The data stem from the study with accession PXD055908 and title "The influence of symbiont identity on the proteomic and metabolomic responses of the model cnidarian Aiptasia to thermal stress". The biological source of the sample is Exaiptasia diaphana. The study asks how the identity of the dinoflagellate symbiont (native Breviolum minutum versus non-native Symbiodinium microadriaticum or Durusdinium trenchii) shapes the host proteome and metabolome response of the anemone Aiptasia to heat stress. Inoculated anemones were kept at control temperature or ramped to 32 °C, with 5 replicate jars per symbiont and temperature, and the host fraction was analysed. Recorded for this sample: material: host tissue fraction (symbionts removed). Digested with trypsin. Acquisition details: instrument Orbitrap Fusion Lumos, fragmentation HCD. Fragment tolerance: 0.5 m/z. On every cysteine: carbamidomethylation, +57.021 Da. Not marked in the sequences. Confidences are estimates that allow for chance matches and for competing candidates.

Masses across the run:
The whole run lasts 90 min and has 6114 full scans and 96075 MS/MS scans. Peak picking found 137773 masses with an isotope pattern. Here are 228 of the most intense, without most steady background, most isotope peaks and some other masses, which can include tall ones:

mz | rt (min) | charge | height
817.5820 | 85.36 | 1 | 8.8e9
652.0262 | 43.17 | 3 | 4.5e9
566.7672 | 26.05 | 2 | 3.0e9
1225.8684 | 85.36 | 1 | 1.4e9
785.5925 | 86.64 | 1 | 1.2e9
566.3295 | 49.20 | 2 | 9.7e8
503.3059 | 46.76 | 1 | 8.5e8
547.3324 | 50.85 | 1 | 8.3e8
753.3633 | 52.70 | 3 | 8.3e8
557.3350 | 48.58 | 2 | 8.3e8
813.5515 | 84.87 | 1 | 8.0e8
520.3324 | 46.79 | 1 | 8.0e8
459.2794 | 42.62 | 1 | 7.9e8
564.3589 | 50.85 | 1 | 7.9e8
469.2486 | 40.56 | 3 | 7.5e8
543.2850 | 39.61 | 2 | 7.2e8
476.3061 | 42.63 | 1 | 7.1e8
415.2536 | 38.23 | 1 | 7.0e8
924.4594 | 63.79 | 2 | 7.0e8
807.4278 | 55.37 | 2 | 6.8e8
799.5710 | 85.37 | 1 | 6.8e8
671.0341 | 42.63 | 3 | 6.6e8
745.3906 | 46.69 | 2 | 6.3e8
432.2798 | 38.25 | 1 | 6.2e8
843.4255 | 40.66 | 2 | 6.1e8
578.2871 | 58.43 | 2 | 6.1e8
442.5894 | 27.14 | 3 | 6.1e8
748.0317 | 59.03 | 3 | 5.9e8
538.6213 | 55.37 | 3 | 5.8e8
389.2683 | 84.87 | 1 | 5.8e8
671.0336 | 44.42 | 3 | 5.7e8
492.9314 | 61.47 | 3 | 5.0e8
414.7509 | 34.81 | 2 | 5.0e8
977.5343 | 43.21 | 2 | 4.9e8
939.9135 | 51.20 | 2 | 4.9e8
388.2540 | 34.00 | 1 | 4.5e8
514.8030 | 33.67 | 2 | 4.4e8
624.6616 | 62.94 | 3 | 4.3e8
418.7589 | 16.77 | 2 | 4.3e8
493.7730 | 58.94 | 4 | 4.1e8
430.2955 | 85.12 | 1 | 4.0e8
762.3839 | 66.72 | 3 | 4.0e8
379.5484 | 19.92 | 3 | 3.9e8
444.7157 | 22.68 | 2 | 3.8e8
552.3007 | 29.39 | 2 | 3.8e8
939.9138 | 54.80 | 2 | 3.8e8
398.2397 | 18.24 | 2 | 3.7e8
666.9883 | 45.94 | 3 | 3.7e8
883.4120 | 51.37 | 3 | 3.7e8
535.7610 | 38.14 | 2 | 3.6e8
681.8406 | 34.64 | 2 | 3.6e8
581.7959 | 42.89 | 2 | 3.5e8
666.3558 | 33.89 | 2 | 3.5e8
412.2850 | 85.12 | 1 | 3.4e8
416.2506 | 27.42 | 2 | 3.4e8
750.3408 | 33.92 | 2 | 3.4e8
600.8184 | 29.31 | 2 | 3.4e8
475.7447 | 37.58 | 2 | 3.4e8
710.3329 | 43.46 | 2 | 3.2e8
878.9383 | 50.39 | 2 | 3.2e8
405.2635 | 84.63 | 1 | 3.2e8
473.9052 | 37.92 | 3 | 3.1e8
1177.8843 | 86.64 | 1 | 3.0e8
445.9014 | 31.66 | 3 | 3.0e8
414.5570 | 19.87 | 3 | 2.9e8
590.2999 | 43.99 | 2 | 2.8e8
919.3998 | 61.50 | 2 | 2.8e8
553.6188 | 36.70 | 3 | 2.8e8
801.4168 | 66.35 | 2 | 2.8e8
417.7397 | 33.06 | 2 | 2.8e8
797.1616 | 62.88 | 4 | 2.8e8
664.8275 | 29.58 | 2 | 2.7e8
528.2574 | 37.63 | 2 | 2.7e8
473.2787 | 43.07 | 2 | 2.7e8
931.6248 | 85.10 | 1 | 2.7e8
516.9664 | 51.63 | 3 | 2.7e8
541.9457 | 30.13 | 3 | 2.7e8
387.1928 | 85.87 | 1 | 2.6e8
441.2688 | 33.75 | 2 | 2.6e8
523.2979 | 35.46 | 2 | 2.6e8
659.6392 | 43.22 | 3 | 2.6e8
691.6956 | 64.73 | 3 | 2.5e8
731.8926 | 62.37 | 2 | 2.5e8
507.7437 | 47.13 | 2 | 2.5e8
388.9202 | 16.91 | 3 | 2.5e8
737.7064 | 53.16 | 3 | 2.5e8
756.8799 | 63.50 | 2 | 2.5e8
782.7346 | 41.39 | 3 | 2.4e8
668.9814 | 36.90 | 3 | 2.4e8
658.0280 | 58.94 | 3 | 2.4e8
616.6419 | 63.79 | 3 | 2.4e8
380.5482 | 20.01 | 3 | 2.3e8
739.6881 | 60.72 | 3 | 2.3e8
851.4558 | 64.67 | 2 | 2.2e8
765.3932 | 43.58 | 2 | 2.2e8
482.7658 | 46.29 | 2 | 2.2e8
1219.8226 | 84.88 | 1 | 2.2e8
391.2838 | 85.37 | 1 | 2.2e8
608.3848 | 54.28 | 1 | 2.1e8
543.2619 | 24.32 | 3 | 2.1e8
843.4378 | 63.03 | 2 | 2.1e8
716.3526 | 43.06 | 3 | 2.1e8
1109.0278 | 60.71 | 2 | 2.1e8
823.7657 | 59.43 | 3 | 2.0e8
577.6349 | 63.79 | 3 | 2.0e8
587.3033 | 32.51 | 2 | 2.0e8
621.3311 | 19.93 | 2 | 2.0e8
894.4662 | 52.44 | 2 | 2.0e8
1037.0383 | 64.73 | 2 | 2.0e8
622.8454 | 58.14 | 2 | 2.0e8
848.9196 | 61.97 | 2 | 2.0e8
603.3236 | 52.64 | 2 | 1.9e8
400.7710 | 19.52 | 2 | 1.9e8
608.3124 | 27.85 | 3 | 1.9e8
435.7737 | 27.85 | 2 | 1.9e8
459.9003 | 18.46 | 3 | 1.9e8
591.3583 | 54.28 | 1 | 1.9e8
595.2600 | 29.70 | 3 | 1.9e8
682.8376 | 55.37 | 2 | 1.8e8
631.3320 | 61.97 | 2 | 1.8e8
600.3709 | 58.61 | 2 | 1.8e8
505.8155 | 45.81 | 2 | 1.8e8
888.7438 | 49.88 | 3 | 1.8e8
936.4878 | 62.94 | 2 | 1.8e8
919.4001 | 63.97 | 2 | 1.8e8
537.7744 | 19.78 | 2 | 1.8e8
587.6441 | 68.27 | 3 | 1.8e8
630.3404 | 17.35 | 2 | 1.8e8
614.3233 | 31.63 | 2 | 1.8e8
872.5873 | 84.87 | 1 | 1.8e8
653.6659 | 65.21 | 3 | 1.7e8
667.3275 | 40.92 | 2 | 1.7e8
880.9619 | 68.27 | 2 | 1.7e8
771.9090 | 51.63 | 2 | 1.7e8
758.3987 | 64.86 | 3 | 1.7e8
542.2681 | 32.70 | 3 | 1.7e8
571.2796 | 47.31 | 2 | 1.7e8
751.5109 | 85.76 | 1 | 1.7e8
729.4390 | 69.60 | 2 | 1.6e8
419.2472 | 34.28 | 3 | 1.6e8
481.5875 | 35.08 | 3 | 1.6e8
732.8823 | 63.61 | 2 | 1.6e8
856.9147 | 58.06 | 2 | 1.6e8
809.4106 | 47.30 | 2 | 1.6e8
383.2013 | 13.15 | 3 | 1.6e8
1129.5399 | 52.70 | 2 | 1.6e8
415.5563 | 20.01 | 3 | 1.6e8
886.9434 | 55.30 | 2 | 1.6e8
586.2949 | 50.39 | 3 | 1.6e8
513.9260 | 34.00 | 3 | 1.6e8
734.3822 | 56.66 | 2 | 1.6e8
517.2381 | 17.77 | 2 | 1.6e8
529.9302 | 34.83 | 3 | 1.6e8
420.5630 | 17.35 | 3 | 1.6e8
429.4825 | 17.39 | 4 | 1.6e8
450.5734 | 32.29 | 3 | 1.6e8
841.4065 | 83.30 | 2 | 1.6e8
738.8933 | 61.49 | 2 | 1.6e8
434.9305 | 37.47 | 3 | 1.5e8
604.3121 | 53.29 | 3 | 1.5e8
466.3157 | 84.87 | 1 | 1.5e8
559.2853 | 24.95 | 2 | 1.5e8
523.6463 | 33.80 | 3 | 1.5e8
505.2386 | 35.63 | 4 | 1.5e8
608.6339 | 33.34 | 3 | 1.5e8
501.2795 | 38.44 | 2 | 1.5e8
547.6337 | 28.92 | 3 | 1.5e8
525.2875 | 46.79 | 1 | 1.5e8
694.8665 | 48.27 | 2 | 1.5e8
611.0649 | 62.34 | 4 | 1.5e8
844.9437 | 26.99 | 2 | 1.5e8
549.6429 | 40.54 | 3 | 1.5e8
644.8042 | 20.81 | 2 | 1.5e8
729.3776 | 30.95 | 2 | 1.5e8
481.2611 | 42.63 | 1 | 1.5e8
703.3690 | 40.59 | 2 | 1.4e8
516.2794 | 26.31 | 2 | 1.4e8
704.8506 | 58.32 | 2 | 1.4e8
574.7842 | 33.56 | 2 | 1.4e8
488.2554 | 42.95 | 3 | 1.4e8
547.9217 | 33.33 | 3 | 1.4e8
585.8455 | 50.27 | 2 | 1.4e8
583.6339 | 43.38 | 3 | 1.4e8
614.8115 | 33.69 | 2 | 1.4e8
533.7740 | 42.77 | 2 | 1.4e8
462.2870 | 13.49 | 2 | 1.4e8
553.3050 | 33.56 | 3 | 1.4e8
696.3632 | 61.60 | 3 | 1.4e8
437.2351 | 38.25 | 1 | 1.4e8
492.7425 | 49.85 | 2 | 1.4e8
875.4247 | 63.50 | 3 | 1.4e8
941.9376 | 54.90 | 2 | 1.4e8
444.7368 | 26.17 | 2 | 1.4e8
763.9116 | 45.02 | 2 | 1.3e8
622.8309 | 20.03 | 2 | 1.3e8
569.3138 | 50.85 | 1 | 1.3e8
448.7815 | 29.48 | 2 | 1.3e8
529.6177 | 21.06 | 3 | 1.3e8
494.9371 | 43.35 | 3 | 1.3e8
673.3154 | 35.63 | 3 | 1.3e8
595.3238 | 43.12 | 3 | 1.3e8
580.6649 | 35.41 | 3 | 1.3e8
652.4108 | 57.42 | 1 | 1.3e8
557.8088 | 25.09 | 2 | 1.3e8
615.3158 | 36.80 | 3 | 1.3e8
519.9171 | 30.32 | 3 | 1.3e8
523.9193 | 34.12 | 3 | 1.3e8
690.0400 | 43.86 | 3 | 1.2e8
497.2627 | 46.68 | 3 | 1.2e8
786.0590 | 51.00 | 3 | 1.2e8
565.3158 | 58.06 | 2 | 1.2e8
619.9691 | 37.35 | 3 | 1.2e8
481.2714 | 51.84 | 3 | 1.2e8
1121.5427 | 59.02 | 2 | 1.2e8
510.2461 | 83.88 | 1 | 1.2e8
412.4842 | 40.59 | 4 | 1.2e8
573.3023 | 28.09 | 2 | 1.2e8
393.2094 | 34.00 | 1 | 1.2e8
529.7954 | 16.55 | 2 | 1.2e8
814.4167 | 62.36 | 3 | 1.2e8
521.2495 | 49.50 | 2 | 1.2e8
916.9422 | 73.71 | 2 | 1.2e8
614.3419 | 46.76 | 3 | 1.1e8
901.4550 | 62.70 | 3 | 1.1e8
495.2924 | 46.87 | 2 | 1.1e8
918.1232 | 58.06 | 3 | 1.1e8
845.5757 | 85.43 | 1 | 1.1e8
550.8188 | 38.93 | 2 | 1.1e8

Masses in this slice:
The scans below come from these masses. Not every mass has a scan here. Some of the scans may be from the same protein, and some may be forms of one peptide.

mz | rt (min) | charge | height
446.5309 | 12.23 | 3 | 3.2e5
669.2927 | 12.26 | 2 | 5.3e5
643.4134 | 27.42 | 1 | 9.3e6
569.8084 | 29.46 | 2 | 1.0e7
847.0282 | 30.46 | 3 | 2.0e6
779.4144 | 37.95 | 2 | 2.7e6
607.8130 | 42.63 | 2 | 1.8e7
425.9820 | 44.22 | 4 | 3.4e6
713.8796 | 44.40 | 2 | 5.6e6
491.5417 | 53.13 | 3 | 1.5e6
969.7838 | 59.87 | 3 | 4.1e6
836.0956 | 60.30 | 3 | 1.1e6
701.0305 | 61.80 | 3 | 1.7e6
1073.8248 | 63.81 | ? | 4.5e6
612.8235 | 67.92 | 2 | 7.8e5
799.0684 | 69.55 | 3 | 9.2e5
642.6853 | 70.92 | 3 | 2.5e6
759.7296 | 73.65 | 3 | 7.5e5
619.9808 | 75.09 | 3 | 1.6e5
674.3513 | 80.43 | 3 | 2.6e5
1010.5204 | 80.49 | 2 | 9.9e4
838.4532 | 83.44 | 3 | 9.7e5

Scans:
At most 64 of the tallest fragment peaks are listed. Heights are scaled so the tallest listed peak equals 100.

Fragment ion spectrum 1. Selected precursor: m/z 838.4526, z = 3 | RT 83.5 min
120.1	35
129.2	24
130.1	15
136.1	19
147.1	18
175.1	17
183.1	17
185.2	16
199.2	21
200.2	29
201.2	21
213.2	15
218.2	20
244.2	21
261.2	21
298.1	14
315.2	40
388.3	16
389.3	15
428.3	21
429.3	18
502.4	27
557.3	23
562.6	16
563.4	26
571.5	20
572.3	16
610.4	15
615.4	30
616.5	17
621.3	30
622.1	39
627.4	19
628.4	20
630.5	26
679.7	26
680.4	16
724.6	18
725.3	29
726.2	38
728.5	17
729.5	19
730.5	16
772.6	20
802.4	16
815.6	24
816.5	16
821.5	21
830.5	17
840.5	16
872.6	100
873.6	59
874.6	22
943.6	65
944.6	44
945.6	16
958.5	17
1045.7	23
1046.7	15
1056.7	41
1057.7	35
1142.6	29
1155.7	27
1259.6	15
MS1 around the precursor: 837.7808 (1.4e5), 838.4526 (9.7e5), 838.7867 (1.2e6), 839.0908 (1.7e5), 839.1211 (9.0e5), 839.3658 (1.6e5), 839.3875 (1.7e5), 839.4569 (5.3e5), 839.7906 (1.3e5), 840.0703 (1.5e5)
Explained peaks: 147.1 = y1+ | 218.2 = y2+ | 388.3 = y4+ | 502.4 = y5+ | 615.4 = y6+ | 728.5 = y7+ | 815.6 = y8+ | 872.6 = y9+ | 943.6 = y10+ | 1056.7 = y11+ | 1155.7 = y12+ | 315.2 = b3+ | 428.3 = b4+ | 557.3 = b5+ | 628.4 = b6+ | 958.5 = b10+ | 1259.6 = b13+ | 630.5 = b13++ | 729.5 = b15++ | 821.5 = b17++ | 129.2 = y1-H2O+ | 183.1 = b2-NH3+ | 298.1 = b3-NH3+ | 610.4 = b6-H2O+ | 1142.6 = b12-H2O+ | 621.3 = b13-H2O++ | 200.2 = b2+ or y2-H2O+ | 816.5 = y8+ isotope | 873.6 = y9+ isotope | 944.6 = y10+ isotope
Plausible peptides:
- AQDIEAGDGTTTVVVIAGSLLNAVAK 0.99
Source protein: T-complex protein 1 subunit delta (A0A913XKL1)

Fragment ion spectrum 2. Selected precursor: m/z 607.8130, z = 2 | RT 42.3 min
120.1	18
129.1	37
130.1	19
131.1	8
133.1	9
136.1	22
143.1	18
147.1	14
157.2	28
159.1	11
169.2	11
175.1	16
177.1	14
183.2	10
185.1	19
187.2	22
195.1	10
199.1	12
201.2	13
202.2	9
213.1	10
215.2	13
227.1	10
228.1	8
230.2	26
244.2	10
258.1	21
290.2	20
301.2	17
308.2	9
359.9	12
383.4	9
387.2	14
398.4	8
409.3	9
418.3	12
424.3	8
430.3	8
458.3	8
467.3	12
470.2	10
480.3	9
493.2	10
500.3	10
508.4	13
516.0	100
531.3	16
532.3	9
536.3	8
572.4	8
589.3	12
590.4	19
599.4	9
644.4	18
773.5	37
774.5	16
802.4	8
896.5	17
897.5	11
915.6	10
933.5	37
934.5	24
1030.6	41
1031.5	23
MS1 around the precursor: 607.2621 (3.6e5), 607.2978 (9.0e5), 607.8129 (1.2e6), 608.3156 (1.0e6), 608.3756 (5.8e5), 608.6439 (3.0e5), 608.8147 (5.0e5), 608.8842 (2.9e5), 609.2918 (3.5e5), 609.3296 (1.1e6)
Explained peaks: 175.1 = y1+ | 418.3 = y3+ | 531.3 = y4+ | 644.4 = y5+ | 773.5 = y6+ | 933.5 = y7+ | 467.3 = y7++ | 1030.6 = y8+ | 516.0 = y8++ | 572.4 = y9++ | 185.1 = b2+ | 458.3 = y7-H2O++ | 424.3 = b4-H2O+ | 157.2 = a2+ or y1-H2O+ | 774.5 = y6+ isotope | 934.5 = y7+ isotope | 1031.5 = y8+ isotope
Plausible peptides:
- ALPCELLNER 0.99
Source protein: Lysozyme (A0A913XSI6)

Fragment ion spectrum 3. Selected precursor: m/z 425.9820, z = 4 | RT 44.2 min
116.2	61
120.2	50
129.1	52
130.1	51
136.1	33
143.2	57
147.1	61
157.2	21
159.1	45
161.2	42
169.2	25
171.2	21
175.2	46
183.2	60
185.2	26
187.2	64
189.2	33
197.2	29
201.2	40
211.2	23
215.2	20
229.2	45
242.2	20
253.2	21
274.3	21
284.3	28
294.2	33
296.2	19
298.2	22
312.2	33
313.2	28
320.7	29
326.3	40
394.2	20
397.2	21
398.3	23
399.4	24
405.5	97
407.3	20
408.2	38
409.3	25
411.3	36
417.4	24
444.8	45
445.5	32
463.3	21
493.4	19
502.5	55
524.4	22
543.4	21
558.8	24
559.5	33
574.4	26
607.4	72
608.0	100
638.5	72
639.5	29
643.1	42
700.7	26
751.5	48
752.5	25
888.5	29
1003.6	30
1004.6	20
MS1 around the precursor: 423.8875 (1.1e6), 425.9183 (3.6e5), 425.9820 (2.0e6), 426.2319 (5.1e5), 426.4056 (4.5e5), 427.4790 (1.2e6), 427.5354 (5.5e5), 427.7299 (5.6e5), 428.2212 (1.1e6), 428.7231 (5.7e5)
Explained peaks: 175.2 = y1+ | 274.3 = y2+ | 411.3 = y3+ | 524.4 = y4+ | 638.5 = y5+ | 751.5 = y6+ | 888.5 = y7+ | 444.8 = y7++ | 1003.6 = y8+ | 502.5 = y8++ | 558.8 = y9++ | 607.4 = y10++ | 405.5 = y10+++ | 643.1 = y11++ | 700.7 = y12++ | 189.2 = b2+ | 417.4 = b4+ | 407.3 = b8++ | 157.2 = y1-H2O+ | 394.2 = y3-NH3+ | 493.4 = y8-H2O++ | 171.2 = b2-H2O+ | 398.3 = b8-H2O++ | 161.2 = a2+ | 639.5 = y5+ isotope | 752.5 = y6+ isotope | 1004.6 = y8+ isotope
Plausible peptides:
- STLDAPLDHINLHVR 0.99
Source protein: P-type domain-containing protein (A0A913X9G8)

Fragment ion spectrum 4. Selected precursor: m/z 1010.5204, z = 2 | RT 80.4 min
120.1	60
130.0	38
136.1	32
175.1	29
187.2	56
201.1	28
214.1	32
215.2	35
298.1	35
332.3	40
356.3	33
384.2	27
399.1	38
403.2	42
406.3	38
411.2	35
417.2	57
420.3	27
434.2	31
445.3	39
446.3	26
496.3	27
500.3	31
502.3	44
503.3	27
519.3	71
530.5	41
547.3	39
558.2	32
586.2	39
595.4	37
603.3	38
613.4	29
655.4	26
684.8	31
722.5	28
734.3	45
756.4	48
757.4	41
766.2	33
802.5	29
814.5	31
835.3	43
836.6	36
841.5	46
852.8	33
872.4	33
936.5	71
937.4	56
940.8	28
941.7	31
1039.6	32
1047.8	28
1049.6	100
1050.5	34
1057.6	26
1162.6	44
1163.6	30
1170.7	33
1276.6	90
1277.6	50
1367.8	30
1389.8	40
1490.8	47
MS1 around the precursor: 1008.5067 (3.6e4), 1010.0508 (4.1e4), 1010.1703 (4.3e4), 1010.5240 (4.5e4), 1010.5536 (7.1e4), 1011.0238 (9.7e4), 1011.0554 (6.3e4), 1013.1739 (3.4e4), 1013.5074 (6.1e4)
Explained peaks: 175.1 = y1+ | 403.2 = y3+ | 603.3 = y5+ | 734.3 = y6+ | 835.3 = y7+ | 936.5 = y8+ | 1049.6 = y9+ | 1162.6 = y10+ | 1276.6 = y11+ | 1389.8 = y12+ | 1490.8 = y13+ | 802.5 = y14++ | 215.2 = b2+ | 417.2 = b4+ | 399.1 = b4-H2O+ | 613.4 = b6-H2O+ | 841.5 = b8-NH3+ | 187.2 = a2+ | 502.3 = a5+ | 1050.5 = y9+ isotope | 1163.6 = y10+ isotope | 1277.6 = y11+ isotope
Plausible peptides:
- TLSDITLNLLTTMAENNR 0.99
Source protein: Oligomycin sensitivity conferral protein (A0A913XFU3)

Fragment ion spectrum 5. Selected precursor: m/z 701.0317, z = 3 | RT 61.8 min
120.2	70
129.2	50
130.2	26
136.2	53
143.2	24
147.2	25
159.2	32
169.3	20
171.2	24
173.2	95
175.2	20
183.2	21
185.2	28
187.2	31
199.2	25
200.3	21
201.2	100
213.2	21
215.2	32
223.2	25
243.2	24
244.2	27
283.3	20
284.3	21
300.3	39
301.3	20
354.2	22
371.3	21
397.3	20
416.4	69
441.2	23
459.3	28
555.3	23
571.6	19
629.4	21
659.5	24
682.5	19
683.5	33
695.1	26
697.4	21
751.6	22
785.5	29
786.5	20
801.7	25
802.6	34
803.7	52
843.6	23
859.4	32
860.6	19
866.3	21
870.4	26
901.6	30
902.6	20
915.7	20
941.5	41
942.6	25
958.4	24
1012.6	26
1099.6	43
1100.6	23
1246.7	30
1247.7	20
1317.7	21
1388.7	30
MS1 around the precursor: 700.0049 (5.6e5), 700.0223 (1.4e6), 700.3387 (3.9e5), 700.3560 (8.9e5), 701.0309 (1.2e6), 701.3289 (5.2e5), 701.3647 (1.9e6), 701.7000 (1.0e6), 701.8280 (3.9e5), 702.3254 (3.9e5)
Explained peaks: 147.2 = y1+ | 284.3 = y4++ | 682.5 = y5+ | 870.4 = y7+ | 941.5 = y8+ | 1012.6 = y9+ | 1099.6 = y10+ | 1246.7 = y11+ | 416.4 = y11+++ | 1317.7 = y12+ | 659.5 = y12++ | 1388.7 = y13+ | 751.6 = y14++ | 866.3 = y16++ | 901.6 = y17++ | 201.2 = b2+ | 300.3 = b3+ | 371.3 = b4+ | 129.2 = y1-H2O+ | 183.2 = b2-H2O+ | 173.2 = a2+ | 120.2 = Imm-F | 136.2 = Imm-Y | 942.6 = y8+ isotope | 1100.6 = y10+ isotope | 1247.7 = y11+ isotope
Plausible peptides:
- SLVAQTIAAFSAASTDKYEK 0.99
Source protein: Epidermal growth factor receptor kinase substrate 8 (A0A913XRS8)

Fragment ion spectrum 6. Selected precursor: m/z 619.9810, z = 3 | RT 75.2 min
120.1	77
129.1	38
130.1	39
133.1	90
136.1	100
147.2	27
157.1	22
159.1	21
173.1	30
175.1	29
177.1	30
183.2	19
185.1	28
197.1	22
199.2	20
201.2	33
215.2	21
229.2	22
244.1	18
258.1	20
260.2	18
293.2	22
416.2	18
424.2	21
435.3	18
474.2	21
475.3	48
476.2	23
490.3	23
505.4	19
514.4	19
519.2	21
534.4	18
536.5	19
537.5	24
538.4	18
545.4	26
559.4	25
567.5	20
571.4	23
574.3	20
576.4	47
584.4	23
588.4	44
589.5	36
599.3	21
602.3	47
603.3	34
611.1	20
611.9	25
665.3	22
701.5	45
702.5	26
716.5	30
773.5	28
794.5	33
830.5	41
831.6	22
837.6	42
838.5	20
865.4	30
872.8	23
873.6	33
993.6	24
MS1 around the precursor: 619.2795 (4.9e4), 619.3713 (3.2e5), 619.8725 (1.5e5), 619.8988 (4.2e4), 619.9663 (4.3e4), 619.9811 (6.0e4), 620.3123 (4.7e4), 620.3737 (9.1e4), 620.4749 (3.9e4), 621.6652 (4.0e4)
Explained peaks: 147.2 = y1+ | 260.2 = y2+ | 475.3 = y4+ | 588.4 = y5+ | 701.5 = y6+ | 830.5 = y7+ | 993.6 = y8+ | 424.2 = b3+ | 665.3 = b5+ | 794.5 = b6+ | 865.4 = b7+ | 129.1 = y1-H2O+ | 571.4 = y5-NH3+ | 120.1 = Imm-F | 136.1 = Imm-Y | 702.5 = y6+ isotope | 831.6 = y7+ isotope
Plausible peptides:
- FM(ox)EIQEAYEILSQIK 0.99
Source protein: DnaJ homolog subfamily C member 22 (A0A913YAH2)

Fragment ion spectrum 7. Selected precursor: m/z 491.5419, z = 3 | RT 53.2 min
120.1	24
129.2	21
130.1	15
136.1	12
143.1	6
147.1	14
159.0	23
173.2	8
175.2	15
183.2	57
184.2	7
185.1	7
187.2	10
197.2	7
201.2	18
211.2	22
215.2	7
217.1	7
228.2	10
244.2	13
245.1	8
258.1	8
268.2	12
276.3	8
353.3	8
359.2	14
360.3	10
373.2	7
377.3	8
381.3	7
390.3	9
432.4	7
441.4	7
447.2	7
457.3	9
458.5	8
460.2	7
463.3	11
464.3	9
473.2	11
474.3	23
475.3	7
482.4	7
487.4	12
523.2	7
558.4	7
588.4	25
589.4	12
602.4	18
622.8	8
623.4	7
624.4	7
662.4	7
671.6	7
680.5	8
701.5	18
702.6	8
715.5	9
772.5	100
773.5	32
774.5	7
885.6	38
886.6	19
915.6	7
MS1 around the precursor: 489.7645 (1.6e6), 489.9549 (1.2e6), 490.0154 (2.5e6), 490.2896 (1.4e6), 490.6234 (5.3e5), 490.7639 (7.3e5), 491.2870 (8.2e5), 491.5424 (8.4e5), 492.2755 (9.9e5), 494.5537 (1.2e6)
Explained peaks: no assignments
Plausible peptides: no peptide assigned

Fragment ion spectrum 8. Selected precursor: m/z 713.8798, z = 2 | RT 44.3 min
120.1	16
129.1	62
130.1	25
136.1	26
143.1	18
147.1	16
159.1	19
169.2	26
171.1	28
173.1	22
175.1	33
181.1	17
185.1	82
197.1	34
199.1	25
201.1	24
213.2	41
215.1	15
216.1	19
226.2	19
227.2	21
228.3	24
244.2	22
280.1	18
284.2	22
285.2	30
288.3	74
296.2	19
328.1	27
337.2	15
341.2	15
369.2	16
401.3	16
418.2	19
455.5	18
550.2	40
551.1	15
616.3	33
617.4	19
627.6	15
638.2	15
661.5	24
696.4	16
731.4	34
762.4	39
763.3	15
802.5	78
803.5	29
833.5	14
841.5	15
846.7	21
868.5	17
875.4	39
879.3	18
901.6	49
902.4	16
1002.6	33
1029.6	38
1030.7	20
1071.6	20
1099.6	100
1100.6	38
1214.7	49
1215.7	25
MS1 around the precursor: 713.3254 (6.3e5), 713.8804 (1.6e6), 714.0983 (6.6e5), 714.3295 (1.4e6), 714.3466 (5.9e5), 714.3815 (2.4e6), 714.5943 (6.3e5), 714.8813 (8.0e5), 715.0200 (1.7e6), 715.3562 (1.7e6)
Explained peaks: 175.1 = y1+ | 288.3 = y2+ | 616.3 = y5+ | 731.4 = y6+ | 802.5 = y7+ | 901.6 = y8+ | 1002.6 = y9+ | 1099.6 = y10+ | 550.2 = y10++ | 1214.7 = y11+ | 213.2 = b2+ | 328.1 = b3+ | 696.4 = b7+ | 185.1 = a2+ | 803.5 = y7+ isotope | 902.4 = y8+ isotope | 1100.6 = y10+ isotope | 1215.7 = y11+ isotope
Plausible peptides:
- VIDPTVADNVDLR 0.99
Source protein: T-complex protein 1 subunit delta (A0A913XKL1)

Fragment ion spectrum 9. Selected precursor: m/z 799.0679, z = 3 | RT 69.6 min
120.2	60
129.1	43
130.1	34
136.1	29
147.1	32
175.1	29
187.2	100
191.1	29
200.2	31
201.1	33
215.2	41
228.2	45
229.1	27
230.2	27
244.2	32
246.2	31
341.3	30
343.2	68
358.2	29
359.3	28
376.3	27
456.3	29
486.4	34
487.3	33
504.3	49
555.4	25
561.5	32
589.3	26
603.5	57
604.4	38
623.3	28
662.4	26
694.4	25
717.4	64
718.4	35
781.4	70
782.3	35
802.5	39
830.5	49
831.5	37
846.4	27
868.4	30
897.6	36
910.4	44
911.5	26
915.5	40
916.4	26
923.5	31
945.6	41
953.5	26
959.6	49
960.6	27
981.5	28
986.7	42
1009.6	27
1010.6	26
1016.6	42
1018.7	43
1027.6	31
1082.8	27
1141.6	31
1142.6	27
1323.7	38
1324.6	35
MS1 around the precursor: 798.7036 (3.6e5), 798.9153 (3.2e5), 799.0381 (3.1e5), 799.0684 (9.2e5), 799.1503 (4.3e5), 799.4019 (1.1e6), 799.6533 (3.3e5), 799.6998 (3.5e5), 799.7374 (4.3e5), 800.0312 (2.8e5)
Explained peaks: 147.1 = y1+ | 376.3 = y3+ | 504.3 = y4+ | 603.5 = y5+ | 830.5 = y7+ | 959.6 = y8+ | 215.2 = b2+ | 343.2 = b3+ | 456.3 = b4+ | 1323.7 = b11+ | 662.4 = b11++ | 129.1 = y1-H2O+ | 358.2 = y3-H2O+ | 802.5 = b7-H2O+ | 187.2 = a2+ | 960.6 = y8+ isotope | 1324.6 = b11+ isotope
Plausible peptides:
- DVQILNHCIDDIENLVQQTK 0.99
Source protein: Epidermal growth factor receptor kinase substrate 8 (A0A913XRS8)

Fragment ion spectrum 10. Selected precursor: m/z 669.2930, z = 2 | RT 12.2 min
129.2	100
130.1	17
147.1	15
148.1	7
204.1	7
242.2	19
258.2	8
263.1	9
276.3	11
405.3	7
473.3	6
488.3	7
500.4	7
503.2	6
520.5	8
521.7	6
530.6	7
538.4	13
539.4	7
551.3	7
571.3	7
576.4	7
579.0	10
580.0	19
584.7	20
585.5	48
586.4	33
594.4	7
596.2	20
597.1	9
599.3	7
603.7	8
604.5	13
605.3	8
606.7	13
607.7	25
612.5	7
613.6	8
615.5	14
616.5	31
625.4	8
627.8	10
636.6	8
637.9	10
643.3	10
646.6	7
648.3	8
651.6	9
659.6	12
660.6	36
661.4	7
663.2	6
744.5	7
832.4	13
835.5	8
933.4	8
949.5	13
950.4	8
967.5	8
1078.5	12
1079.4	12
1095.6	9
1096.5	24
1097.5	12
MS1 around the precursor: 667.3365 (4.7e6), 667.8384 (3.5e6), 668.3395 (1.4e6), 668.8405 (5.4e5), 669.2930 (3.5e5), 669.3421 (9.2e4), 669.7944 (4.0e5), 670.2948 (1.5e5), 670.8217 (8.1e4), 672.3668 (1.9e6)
Explained peaks: 263.1 = y2+ | 832.4 = y7+ | 933.4 = y8+ | 1096.5 = y9+ | 242.2 = b2+ | 405.3 = b3+ | 643.3 = b5+ | 744.5 = b6+ | 538.4 = b9++ | 1078.5 = y9-H2O+ | 1079.4 = y9-NH3+ | 488.3 = b4-H2O+ | 625.4 = b5-H2O+ | 660.6 = p-H2O++ | 1097.5 = y9+ isotope
Plausible peptides:
- LKYTHTCGNDE 0.95
Source protein: Lysozyme (A0A913XSI6)

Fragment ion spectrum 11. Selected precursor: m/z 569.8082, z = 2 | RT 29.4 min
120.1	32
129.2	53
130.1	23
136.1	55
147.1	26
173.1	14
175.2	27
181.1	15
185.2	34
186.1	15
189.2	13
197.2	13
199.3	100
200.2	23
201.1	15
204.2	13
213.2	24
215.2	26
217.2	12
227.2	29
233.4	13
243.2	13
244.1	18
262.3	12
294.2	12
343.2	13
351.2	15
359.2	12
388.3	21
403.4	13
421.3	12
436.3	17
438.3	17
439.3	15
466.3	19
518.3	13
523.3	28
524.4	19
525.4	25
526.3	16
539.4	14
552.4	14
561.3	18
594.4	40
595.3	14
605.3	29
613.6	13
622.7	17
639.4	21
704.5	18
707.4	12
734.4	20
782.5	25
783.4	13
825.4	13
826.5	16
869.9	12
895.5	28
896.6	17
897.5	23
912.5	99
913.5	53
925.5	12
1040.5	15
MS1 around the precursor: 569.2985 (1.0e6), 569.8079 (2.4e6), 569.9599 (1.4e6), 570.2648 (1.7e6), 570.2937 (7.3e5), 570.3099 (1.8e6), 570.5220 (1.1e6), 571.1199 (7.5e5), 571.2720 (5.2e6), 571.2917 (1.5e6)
Explained peaks: 147.1 = y1+ | 204.2 = y2+ | 351.2 = y3+ | 438.3 = y4+ | 525.4 = y5+ | 639.4 = y6+ | 825.4 = y8+ | 912.5 = y9+ | 227.2 = b2+ | 129.2 = y1-H2O+ | 421.3 = y4-NH3+ | 199.3 = a2+ | 120.1 = Imm-F | 913.5 = y9+ isotope
Plausible peptides:
- LISSVNSSFGK 0.99
Source protein: Oligomycin sensitivity conferral protein (A0A913XFU3)

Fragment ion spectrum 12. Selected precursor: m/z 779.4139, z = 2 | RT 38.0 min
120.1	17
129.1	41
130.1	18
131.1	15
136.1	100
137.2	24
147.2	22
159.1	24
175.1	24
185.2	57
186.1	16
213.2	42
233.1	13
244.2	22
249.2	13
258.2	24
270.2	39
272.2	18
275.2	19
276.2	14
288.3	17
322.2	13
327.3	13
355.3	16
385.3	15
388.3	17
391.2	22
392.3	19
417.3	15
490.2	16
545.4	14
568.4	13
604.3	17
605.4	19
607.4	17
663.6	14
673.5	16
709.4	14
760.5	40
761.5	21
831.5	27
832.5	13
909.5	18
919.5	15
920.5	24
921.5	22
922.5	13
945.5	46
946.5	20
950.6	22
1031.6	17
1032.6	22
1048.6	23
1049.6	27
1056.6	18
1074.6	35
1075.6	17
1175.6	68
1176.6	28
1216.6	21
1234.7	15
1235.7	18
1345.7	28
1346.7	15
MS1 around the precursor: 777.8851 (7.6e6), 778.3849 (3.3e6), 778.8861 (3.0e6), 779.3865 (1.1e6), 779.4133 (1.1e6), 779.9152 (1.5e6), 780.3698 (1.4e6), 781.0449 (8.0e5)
Explained peaks: 175.1 = y1+ | 288.3 = y2+ | 417.3 = y3+ | 545.4 = y4+ | 760.5 = y6+ | 831.5 = y7+ | 945.5 = y8+ | 1074.6 = y9+ | 1175.6 = y10+ | 1345.7 = y12+ | 213.2 = b2+ | 270.2 = b3+ | 1056.6 = y9-H2O+ | 709.4 = b7-H2O+ | 185.2 = a2+ | 355.3 = a4+ | 673.5 = y5+ or y12++ | 761.5 = y6+ isotope | 832.5 = y7+ isotope | 946.5 = y8+ isotope | 1075.6 = y9+ isotope | 1176.6 = y10+ isotope | 1346.7 = y12+ isotope
Plausible peptides:
- VLGLTENASQQEIR 0.99
Source protein: DnaJ homolog subfamily C member 22 (A0A913YAH2)

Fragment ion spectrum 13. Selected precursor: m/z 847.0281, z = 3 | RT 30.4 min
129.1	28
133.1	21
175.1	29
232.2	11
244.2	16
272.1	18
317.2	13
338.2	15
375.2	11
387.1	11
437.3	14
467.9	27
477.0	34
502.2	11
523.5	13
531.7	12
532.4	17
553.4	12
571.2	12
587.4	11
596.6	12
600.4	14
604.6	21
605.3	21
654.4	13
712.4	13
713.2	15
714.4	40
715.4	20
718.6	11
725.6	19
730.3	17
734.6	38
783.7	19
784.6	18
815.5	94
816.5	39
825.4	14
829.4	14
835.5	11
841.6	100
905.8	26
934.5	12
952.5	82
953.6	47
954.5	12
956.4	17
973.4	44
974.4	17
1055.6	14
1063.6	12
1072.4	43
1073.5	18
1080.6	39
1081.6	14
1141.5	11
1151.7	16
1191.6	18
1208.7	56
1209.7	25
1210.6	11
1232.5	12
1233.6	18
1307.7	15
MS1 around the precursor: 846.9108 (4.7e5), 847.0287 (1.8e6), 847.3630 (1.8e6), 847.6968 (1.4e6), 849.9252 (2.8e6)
Explained peaks: 175.1 = y1+ | 338.2 = y2+ | 437.3 = y3+ | 600.4 = y4+ | 714.4 = y5+ | 815.5 = y6+ | 952.5 = y7+ | 477.0 = y7++ | 1080.6 = y8+ | 1151.7 = y9+ | 1208.7 = y10+ | 1307.7 = y11+ | 654.4 = y11++ | 734.6 = y12++ | 841.6 = y14++ | 905.8 = y15++ | 718.6 = y18+++ | 272.1 = b2+ | 387.1 = b3+ | 502.2 = b4+ | 973.4 = b8+ | 1072.4 = b9+ | 1232.5 = b10+ | 934.5 = y7-H2O+ | 1063.6 = y8-NH3+ | 1191.6 = y10-NH3+ | 713.2 = b6-NH3+ | 956.4 = b8-NH3+ | 244.2 = a2+ | 730.3 = b6+ or b13++ | 715.4 = y5+ isotope | 816.5 = y6+ isotope | 953.6 = y7+ isotope | 974.4 = b8+ isotope | 1073.5 = b9+ isotope | 1081.6 = y8+ isotope | 1209.7 = y10+ isotope
Plausible peptides:
- (pyro)-QCDDNNKDVCVGAQHTNYVYR 0.99
Source protein: Lysozyme (A0A913XSI6)

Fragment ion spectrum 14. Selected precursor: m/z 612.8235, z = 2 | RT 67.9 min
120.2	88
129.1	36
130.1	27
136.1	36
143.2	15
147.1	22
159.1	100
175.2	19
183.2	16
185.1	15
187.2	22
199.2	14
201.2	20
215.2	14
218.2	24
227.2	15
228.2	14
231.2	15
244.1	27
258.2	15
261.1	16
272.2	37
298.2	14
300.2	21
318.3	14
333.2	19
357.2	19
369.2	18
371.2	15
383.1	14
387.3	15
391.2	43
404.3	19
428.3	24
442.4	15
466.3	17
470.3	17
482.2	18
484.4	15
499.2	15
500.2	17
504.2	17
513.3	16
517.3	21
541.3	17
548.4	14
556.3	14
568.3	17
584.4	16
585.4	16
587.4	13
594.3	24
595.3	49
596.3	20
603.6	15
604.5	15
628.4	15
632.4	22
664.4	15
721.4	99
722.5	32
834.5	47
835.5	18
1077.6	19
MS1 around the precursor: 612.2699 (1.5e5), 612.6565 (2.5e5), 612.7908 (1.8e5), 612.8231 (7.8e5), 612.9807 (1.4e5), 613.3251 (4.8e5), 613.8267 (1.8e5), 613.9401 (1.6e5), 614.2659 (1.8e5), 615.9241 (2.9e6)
Explained peaks: 147.1 = y1+ | 218.2 = y2+ | 333.2 = y3+ | 404.3 = y4+ | 517.3 = y5+ | 664.4 = y6+ | 721.4 = y7+ | 834.5 = y8+ | 1077.6 = y10+ | 391.2 = b3+ | 504.2 = b4+ | 129.1 = y1-H2O+ | 187.2 = b2-H2O+ | 159.1 = Imm-W | 722.5 = y7+ isotope | 835.5 = y8+ isotope
Plausible peptides:
- FGWIGFLADAK 0.99
Source protein: C-type lectin domain-containing protein (A0A913YD30)

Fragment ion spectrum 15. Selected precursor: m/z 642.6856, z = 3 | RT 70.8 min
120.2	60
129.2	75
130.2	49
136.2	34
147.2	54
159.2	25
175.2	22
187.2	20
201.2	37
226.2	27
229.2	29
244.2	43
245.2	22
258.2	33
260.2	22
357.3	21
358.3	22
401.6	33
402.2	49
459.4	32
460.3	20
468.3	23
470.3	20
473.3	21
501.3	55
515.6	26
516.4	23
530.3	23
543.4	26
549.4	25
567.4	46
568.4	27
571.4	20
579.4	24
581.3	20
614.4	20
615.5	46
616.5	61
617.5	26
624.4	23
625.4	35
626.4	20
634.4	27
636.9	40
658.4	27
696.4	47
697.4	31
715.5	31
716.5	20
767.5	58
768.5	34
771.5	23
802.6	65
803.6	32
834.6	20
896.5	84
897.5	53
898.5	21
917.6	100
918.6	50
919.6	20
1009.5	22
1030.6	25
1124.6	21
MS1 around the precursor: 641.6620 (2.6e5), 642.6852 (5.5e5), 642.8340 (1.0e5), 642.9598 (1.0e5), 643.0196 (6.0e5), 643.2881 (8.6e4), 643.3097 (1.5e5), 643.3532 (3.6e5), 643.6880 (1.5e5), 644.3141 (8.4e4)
Explained peaks: 147.2 = y1+ | 260.2 = y2+ | 187.2 = y3++ | 501.3 = y4+ | 616.5 = y5+ | 715.5 = y6+ | 358.3 = y6++ | 802.6 = y7+ | 917.6 = y8+ | 459.4 = y8++ | 1030.6 = y9+ | 468.3 = b4+ | 567.4 = b5+ | 696.4 = b6+ | 767.5 = b7+ | 896.5 = b8+ | 1009.5 = b9+ | 1124.6 = b10+ | 129.2 = y1-H2O+ | 571.4 = y10-H2O++ | 549.4 = b5-H2O+ | 636.9 = p-H2O+++ | 617.5 = y5+ isotope | 768.5 = b7+ isotope | 803.6 = y7+ isotope | 897.5 = b8+ isotope | 918.6 = y8+ isotope
Plausible peptides:
- (pyro)-QLDKVEAELDSVDKLIK 0.99
Source protein: Oligomycin sensitivity conferral protein (A0A913XFU3)

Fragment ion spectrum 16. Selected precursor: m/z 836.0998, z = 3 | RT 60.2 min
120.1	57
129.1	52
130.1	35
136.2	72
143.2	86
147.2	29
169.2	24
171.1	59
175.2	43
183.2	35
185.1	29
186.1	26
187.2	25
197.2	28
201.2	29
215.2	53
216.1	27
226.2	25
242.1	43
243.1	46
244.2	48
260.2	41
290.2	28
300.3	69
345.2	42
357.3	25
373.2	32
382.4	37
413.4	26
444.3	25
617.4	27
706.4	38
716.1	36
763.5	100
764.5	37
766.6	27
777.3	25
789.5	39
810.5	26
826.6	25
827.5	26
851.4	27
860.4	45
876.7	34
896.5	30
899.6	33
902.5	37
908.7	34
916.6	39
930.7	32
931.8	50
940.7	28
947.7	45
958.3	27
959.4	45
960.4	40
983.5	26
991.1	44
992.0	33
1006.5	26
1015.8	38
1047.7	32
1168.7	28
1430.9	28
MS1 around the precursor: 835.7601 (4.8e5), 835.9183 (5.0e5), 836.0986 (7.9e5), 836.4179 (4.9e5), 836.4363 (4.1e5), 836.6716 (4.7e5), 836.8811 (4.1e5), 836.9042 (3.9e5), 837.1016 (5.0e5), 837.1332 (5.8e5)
Explained peaks: 147.2 = y1+ | 260.2 = y2+ | 373.2 = y3+ | 947.7 = y8+ | 1430.9 = y12+ | 716.1 = y12++ | 766.6 = y13++ | 940.7 = y16++ | 991.1 = y17++ | 1047.7 = y18++ | 1168.7 = y20++ | 171.1 = b2+ | 300.3 = b3+ | 413.4 = b4+ | 129.1 = y1-H2O+ | 242.1 = y2-H2O+ | 143.2 = a2+ | 958.3 = b17-NH3++ or b9-NH3+
Plausible peptides:
- AVEILTNM(ox)STPLCLTDRDSLLK 0.99
Source protein: T-complex protein 1 subunit delta (A0A913XKL1)

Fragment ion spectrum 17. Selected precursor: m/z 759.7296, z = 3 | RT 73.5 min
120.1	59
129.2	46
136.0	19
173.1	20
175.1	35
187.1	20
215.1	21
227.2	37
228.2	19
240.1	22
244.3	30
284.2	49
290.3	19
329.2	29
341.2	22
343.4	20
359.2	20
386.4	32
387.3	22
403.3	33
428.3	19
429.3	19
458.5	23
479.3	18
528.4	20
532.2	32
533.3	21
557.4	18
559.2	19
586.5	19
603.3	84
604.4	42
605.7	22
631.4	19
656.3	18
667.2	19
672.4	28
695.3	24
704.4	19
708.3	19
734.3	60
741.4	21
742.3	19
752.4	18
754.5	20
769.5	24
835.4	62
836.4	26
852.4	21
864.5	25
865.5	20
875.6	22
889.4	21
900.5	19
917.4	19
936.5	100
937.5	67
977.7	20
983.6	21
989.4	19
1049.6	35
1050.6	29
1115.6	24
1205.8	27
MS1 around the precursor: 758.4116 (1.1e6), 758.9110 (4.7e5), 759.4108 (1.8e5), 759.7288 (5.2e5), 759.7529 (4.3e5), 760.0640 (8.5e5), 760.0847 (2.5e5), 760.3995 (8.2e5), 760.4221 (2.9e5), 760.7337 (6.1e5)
Compared with scan 4, the neutral mass is about 257.14 Da heavier. Shared peaks include scan 4's y1+, y3+, y5+, y6+, y7+, y8+ and y9+.
Explained peaks: 175.1 = y1+ | 403.3 = y3+ | 532.2 = y4+ | 603.3 = y5+ | 734.3 = y6+ | 835.4 = y7+ | 936.5 = y8+ | 1049.6 = y9+ | 695.3 = y12++ | 359.2 = b3+ | 1115.6 = b10+ | 240.1 = b2-H2O+ | 341.2 = b3-H2O+ | 656.3 = b6-H2O+ | 769.5 = b7-H2O+ | 983.6 = b9-H2O+ | 864.5 = b16-H2O++ | 604.4 = y5+ isotope | 836.4 = y7+ isotope | 937.5 = y8+ isotope | 1050.6 = y9+ isotope
Plausible peptides:
- EKTLSDITLNLLTTMAENNR 0.99
Source protein: Oligomycin sensitivity conferral protein (A0A913XFU3)

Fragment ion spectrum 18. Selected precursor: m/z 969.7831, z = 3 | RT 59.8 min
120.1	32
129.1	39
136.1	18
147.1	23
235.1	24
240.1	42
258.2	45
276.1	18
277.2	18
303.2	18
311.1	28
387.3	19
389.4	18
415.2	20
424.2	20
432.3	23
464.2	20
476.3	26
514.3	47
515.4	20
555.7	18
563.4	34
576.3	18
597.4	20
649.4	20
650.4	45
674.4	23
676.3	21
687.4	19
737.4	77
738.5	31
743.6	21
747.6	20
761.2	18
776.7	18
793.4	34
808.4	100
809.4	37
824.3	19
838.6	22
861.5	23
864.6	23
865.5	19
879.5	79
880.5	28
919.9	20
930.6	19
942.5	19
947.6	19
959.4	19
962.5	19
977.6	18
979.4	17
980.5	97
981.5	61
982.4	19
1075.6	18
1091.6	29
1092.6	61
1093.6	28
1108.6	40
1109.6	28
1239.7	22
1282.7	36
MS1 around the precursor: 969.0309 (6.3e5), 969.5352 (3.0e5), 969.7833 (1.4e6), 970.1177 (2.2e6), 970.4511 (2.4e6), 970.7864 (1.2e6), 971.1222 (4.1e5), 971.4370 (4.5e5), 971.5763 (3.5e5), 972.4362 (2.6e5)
Explained peaks: no assignments
Plausible peptides: unknown

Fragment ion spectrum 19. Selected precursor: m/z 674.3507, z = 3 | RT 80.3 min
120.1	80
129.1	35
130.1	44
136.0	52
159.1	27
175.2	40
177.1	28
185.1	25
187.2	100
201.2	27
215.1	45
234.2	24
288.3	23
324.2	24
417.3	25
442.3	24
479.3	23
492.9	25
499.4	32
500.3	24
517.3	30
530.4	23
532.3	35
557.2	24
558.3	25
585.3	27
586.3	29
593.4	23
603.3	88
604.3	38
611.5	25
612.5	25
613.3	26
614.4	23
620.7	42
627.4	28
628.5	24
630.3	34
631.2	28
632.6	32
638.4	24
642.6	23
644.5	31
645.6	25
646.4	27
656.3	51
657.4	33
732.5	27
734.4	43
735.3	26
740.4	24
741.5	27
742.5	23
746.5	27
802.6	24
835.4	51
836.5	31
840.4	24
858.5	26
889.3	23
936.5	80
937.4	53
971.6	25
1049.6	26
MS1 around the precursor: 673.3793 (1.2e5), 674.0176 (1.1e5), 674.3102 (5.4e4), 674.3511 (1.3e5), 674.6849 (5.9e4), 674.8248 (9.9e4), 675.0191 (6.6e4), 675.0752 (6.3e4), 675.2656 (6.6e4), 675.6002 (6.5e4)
Explained peaks: 175.2 = y1+ | 532.3 = y4+ | 603.3 = y5+ | 734.4 = y6+ | 835.4 = y7+ | 936.5 = y8+ | 1049.6 = y9+ | 802.6 = y14++ | 215.1 = b2+ | 417.3 = b4+ | 530.4 = b5+ | 858.5 = b8+ | 971.6 = b9+ | 593.4 = b11++ | 585.3 = y5-H2O+ | 586.3 = y5-NH3+ | 613.3 = b6-H2O+ | 840.4 = b8-H2O+ | 187.2 = a2+ | 604.3 = y5+ isotope | 735.3 = y6+ isotope | 836.5 = y7+ isotope | 937.4 = y8+ isotope
Plausible peptides:
- TLSDITLNLLTTMAENNR as its M+1 isotope 0.99
Source protein: Oligomycin sensitivity conferral protein (A0A913XFU3)

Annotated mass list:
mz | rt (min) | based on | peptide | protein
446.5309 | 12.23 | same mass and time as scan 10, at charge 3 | LKYTHTCGNDE | Lysozyme (A0A913XSI6)
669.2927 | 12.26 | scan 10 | LKYTHTCGNDE | Lysozyme (A0A913XSI6)
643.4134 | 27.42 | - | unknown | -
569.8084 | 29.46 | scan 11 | LISSVNSSFGK | Oligomycin sensitivity conferral protein (A0A913XFU3)
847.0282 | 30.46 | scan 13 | (pyro)-QCDDNNKDVCVGAQHTNYVYR | Lysozyme (A0A913XSI6)
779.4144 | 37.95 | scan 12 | VLGLTENASQQEIR | DnaJ homolog subfamily C member 22 (A0A913YAH2)
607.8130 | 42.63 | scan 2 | ALPCELLNER | Lysozyme (A0A913XSI6)
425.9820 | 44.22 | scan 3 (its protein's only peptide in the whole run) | STLDAPLDHINLHVR | P-type domain-containing protein (A0A913X9G8) (rests on one peptide)
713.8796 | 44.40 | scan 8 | VIDPTVADNVDLR | T-complex protein 1 subunit delta (A0A913XKL1)
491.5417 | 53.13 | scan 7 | unknown | -
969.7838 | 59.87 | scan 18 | unknown | -
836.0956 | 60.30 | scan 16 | AVEILTNM(ox)STPLCLTDRDSLLK | T-complex protein 1 subunit delta (A0A913XKL1)
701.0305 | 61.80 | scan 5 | SLVAQTIAAFSAASTDKYEK | Epidermal growth factor receptor kinase substrate 8 (A0A913XRS8)
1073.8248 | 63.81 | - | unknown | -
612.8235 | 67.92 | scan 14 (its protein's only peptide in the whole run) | FGWIGFLADAK | C-type lectin domain-containing protein (A0A913YD30) (rests on one peptide)
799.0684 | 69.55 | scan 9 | DVQILNHCIDDIENLVQQTK | Epidermal growth factor receptor kinase substrate 8 (A0A913XRS8)
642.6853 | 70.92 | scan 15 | (pyro)-QLDKVEAELDSVDKLIK | Oligomycin sensitivity conferral protein (A0A913XFU3)
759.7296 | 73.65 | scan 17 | EKTLSDITLNLLTTMAENNR | Oligomycin sensitivity conferral protein (A0A913XFU3)
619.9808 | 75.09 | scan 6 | FM(ox)EIQEAYEILSQIK | DnaJ homolog subfamily C member 22 (A0A913YAH2)
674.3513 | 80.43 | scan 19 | TLSDITLNLLTTMAENNR as its M+1 isotope | Oligomycin sensitivity conferral protein (A0A913XFU3)
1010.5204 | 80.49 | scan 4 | TLSDITLNLLTTMAENNR | Oligomycin sensitivity conferral protein (A0A913XFU3)
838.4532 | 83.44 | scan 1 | AQDIEAGDGTTTVVVIAGSLLNAVAK | T-complex protein 1 subunit delta (A0A913XKL1)

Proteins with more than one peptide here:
- Scans 1, 8 and 16: 3 peptides of T-complex protein 1 subunit delta (A0A913XKL1). These scans cover residues 97-122, 144-165 and 194-206 of its 541 residues.
- Scans 2, 10 and 13: 3 peptides of Lysozyme (A0A913XSI6). These scans cover residues 60-69 and 143-174 of its 174 residues.
- Scans 4, 11, 15, 17 and 19: 4 peptides of Oligomycin sensitivity conferral protein (A0A913XFU3). These scans cover residues 60-76, 105-124 and 127-137 of its 220 residues.
- Scans 5 and 9: 2 peptides of Epidermal growth factor receptor kinase substrate 8 (A0A913XRS8). These scans cover residues 233-252 and 283-302 of its 1121 residues.
- Scans 6 and 12: 2 peptides of DnaJ homolog subfamily C member 22 (A0A913YAH2). These scans cover residues 286-299 and 325-339 of its 358 residues.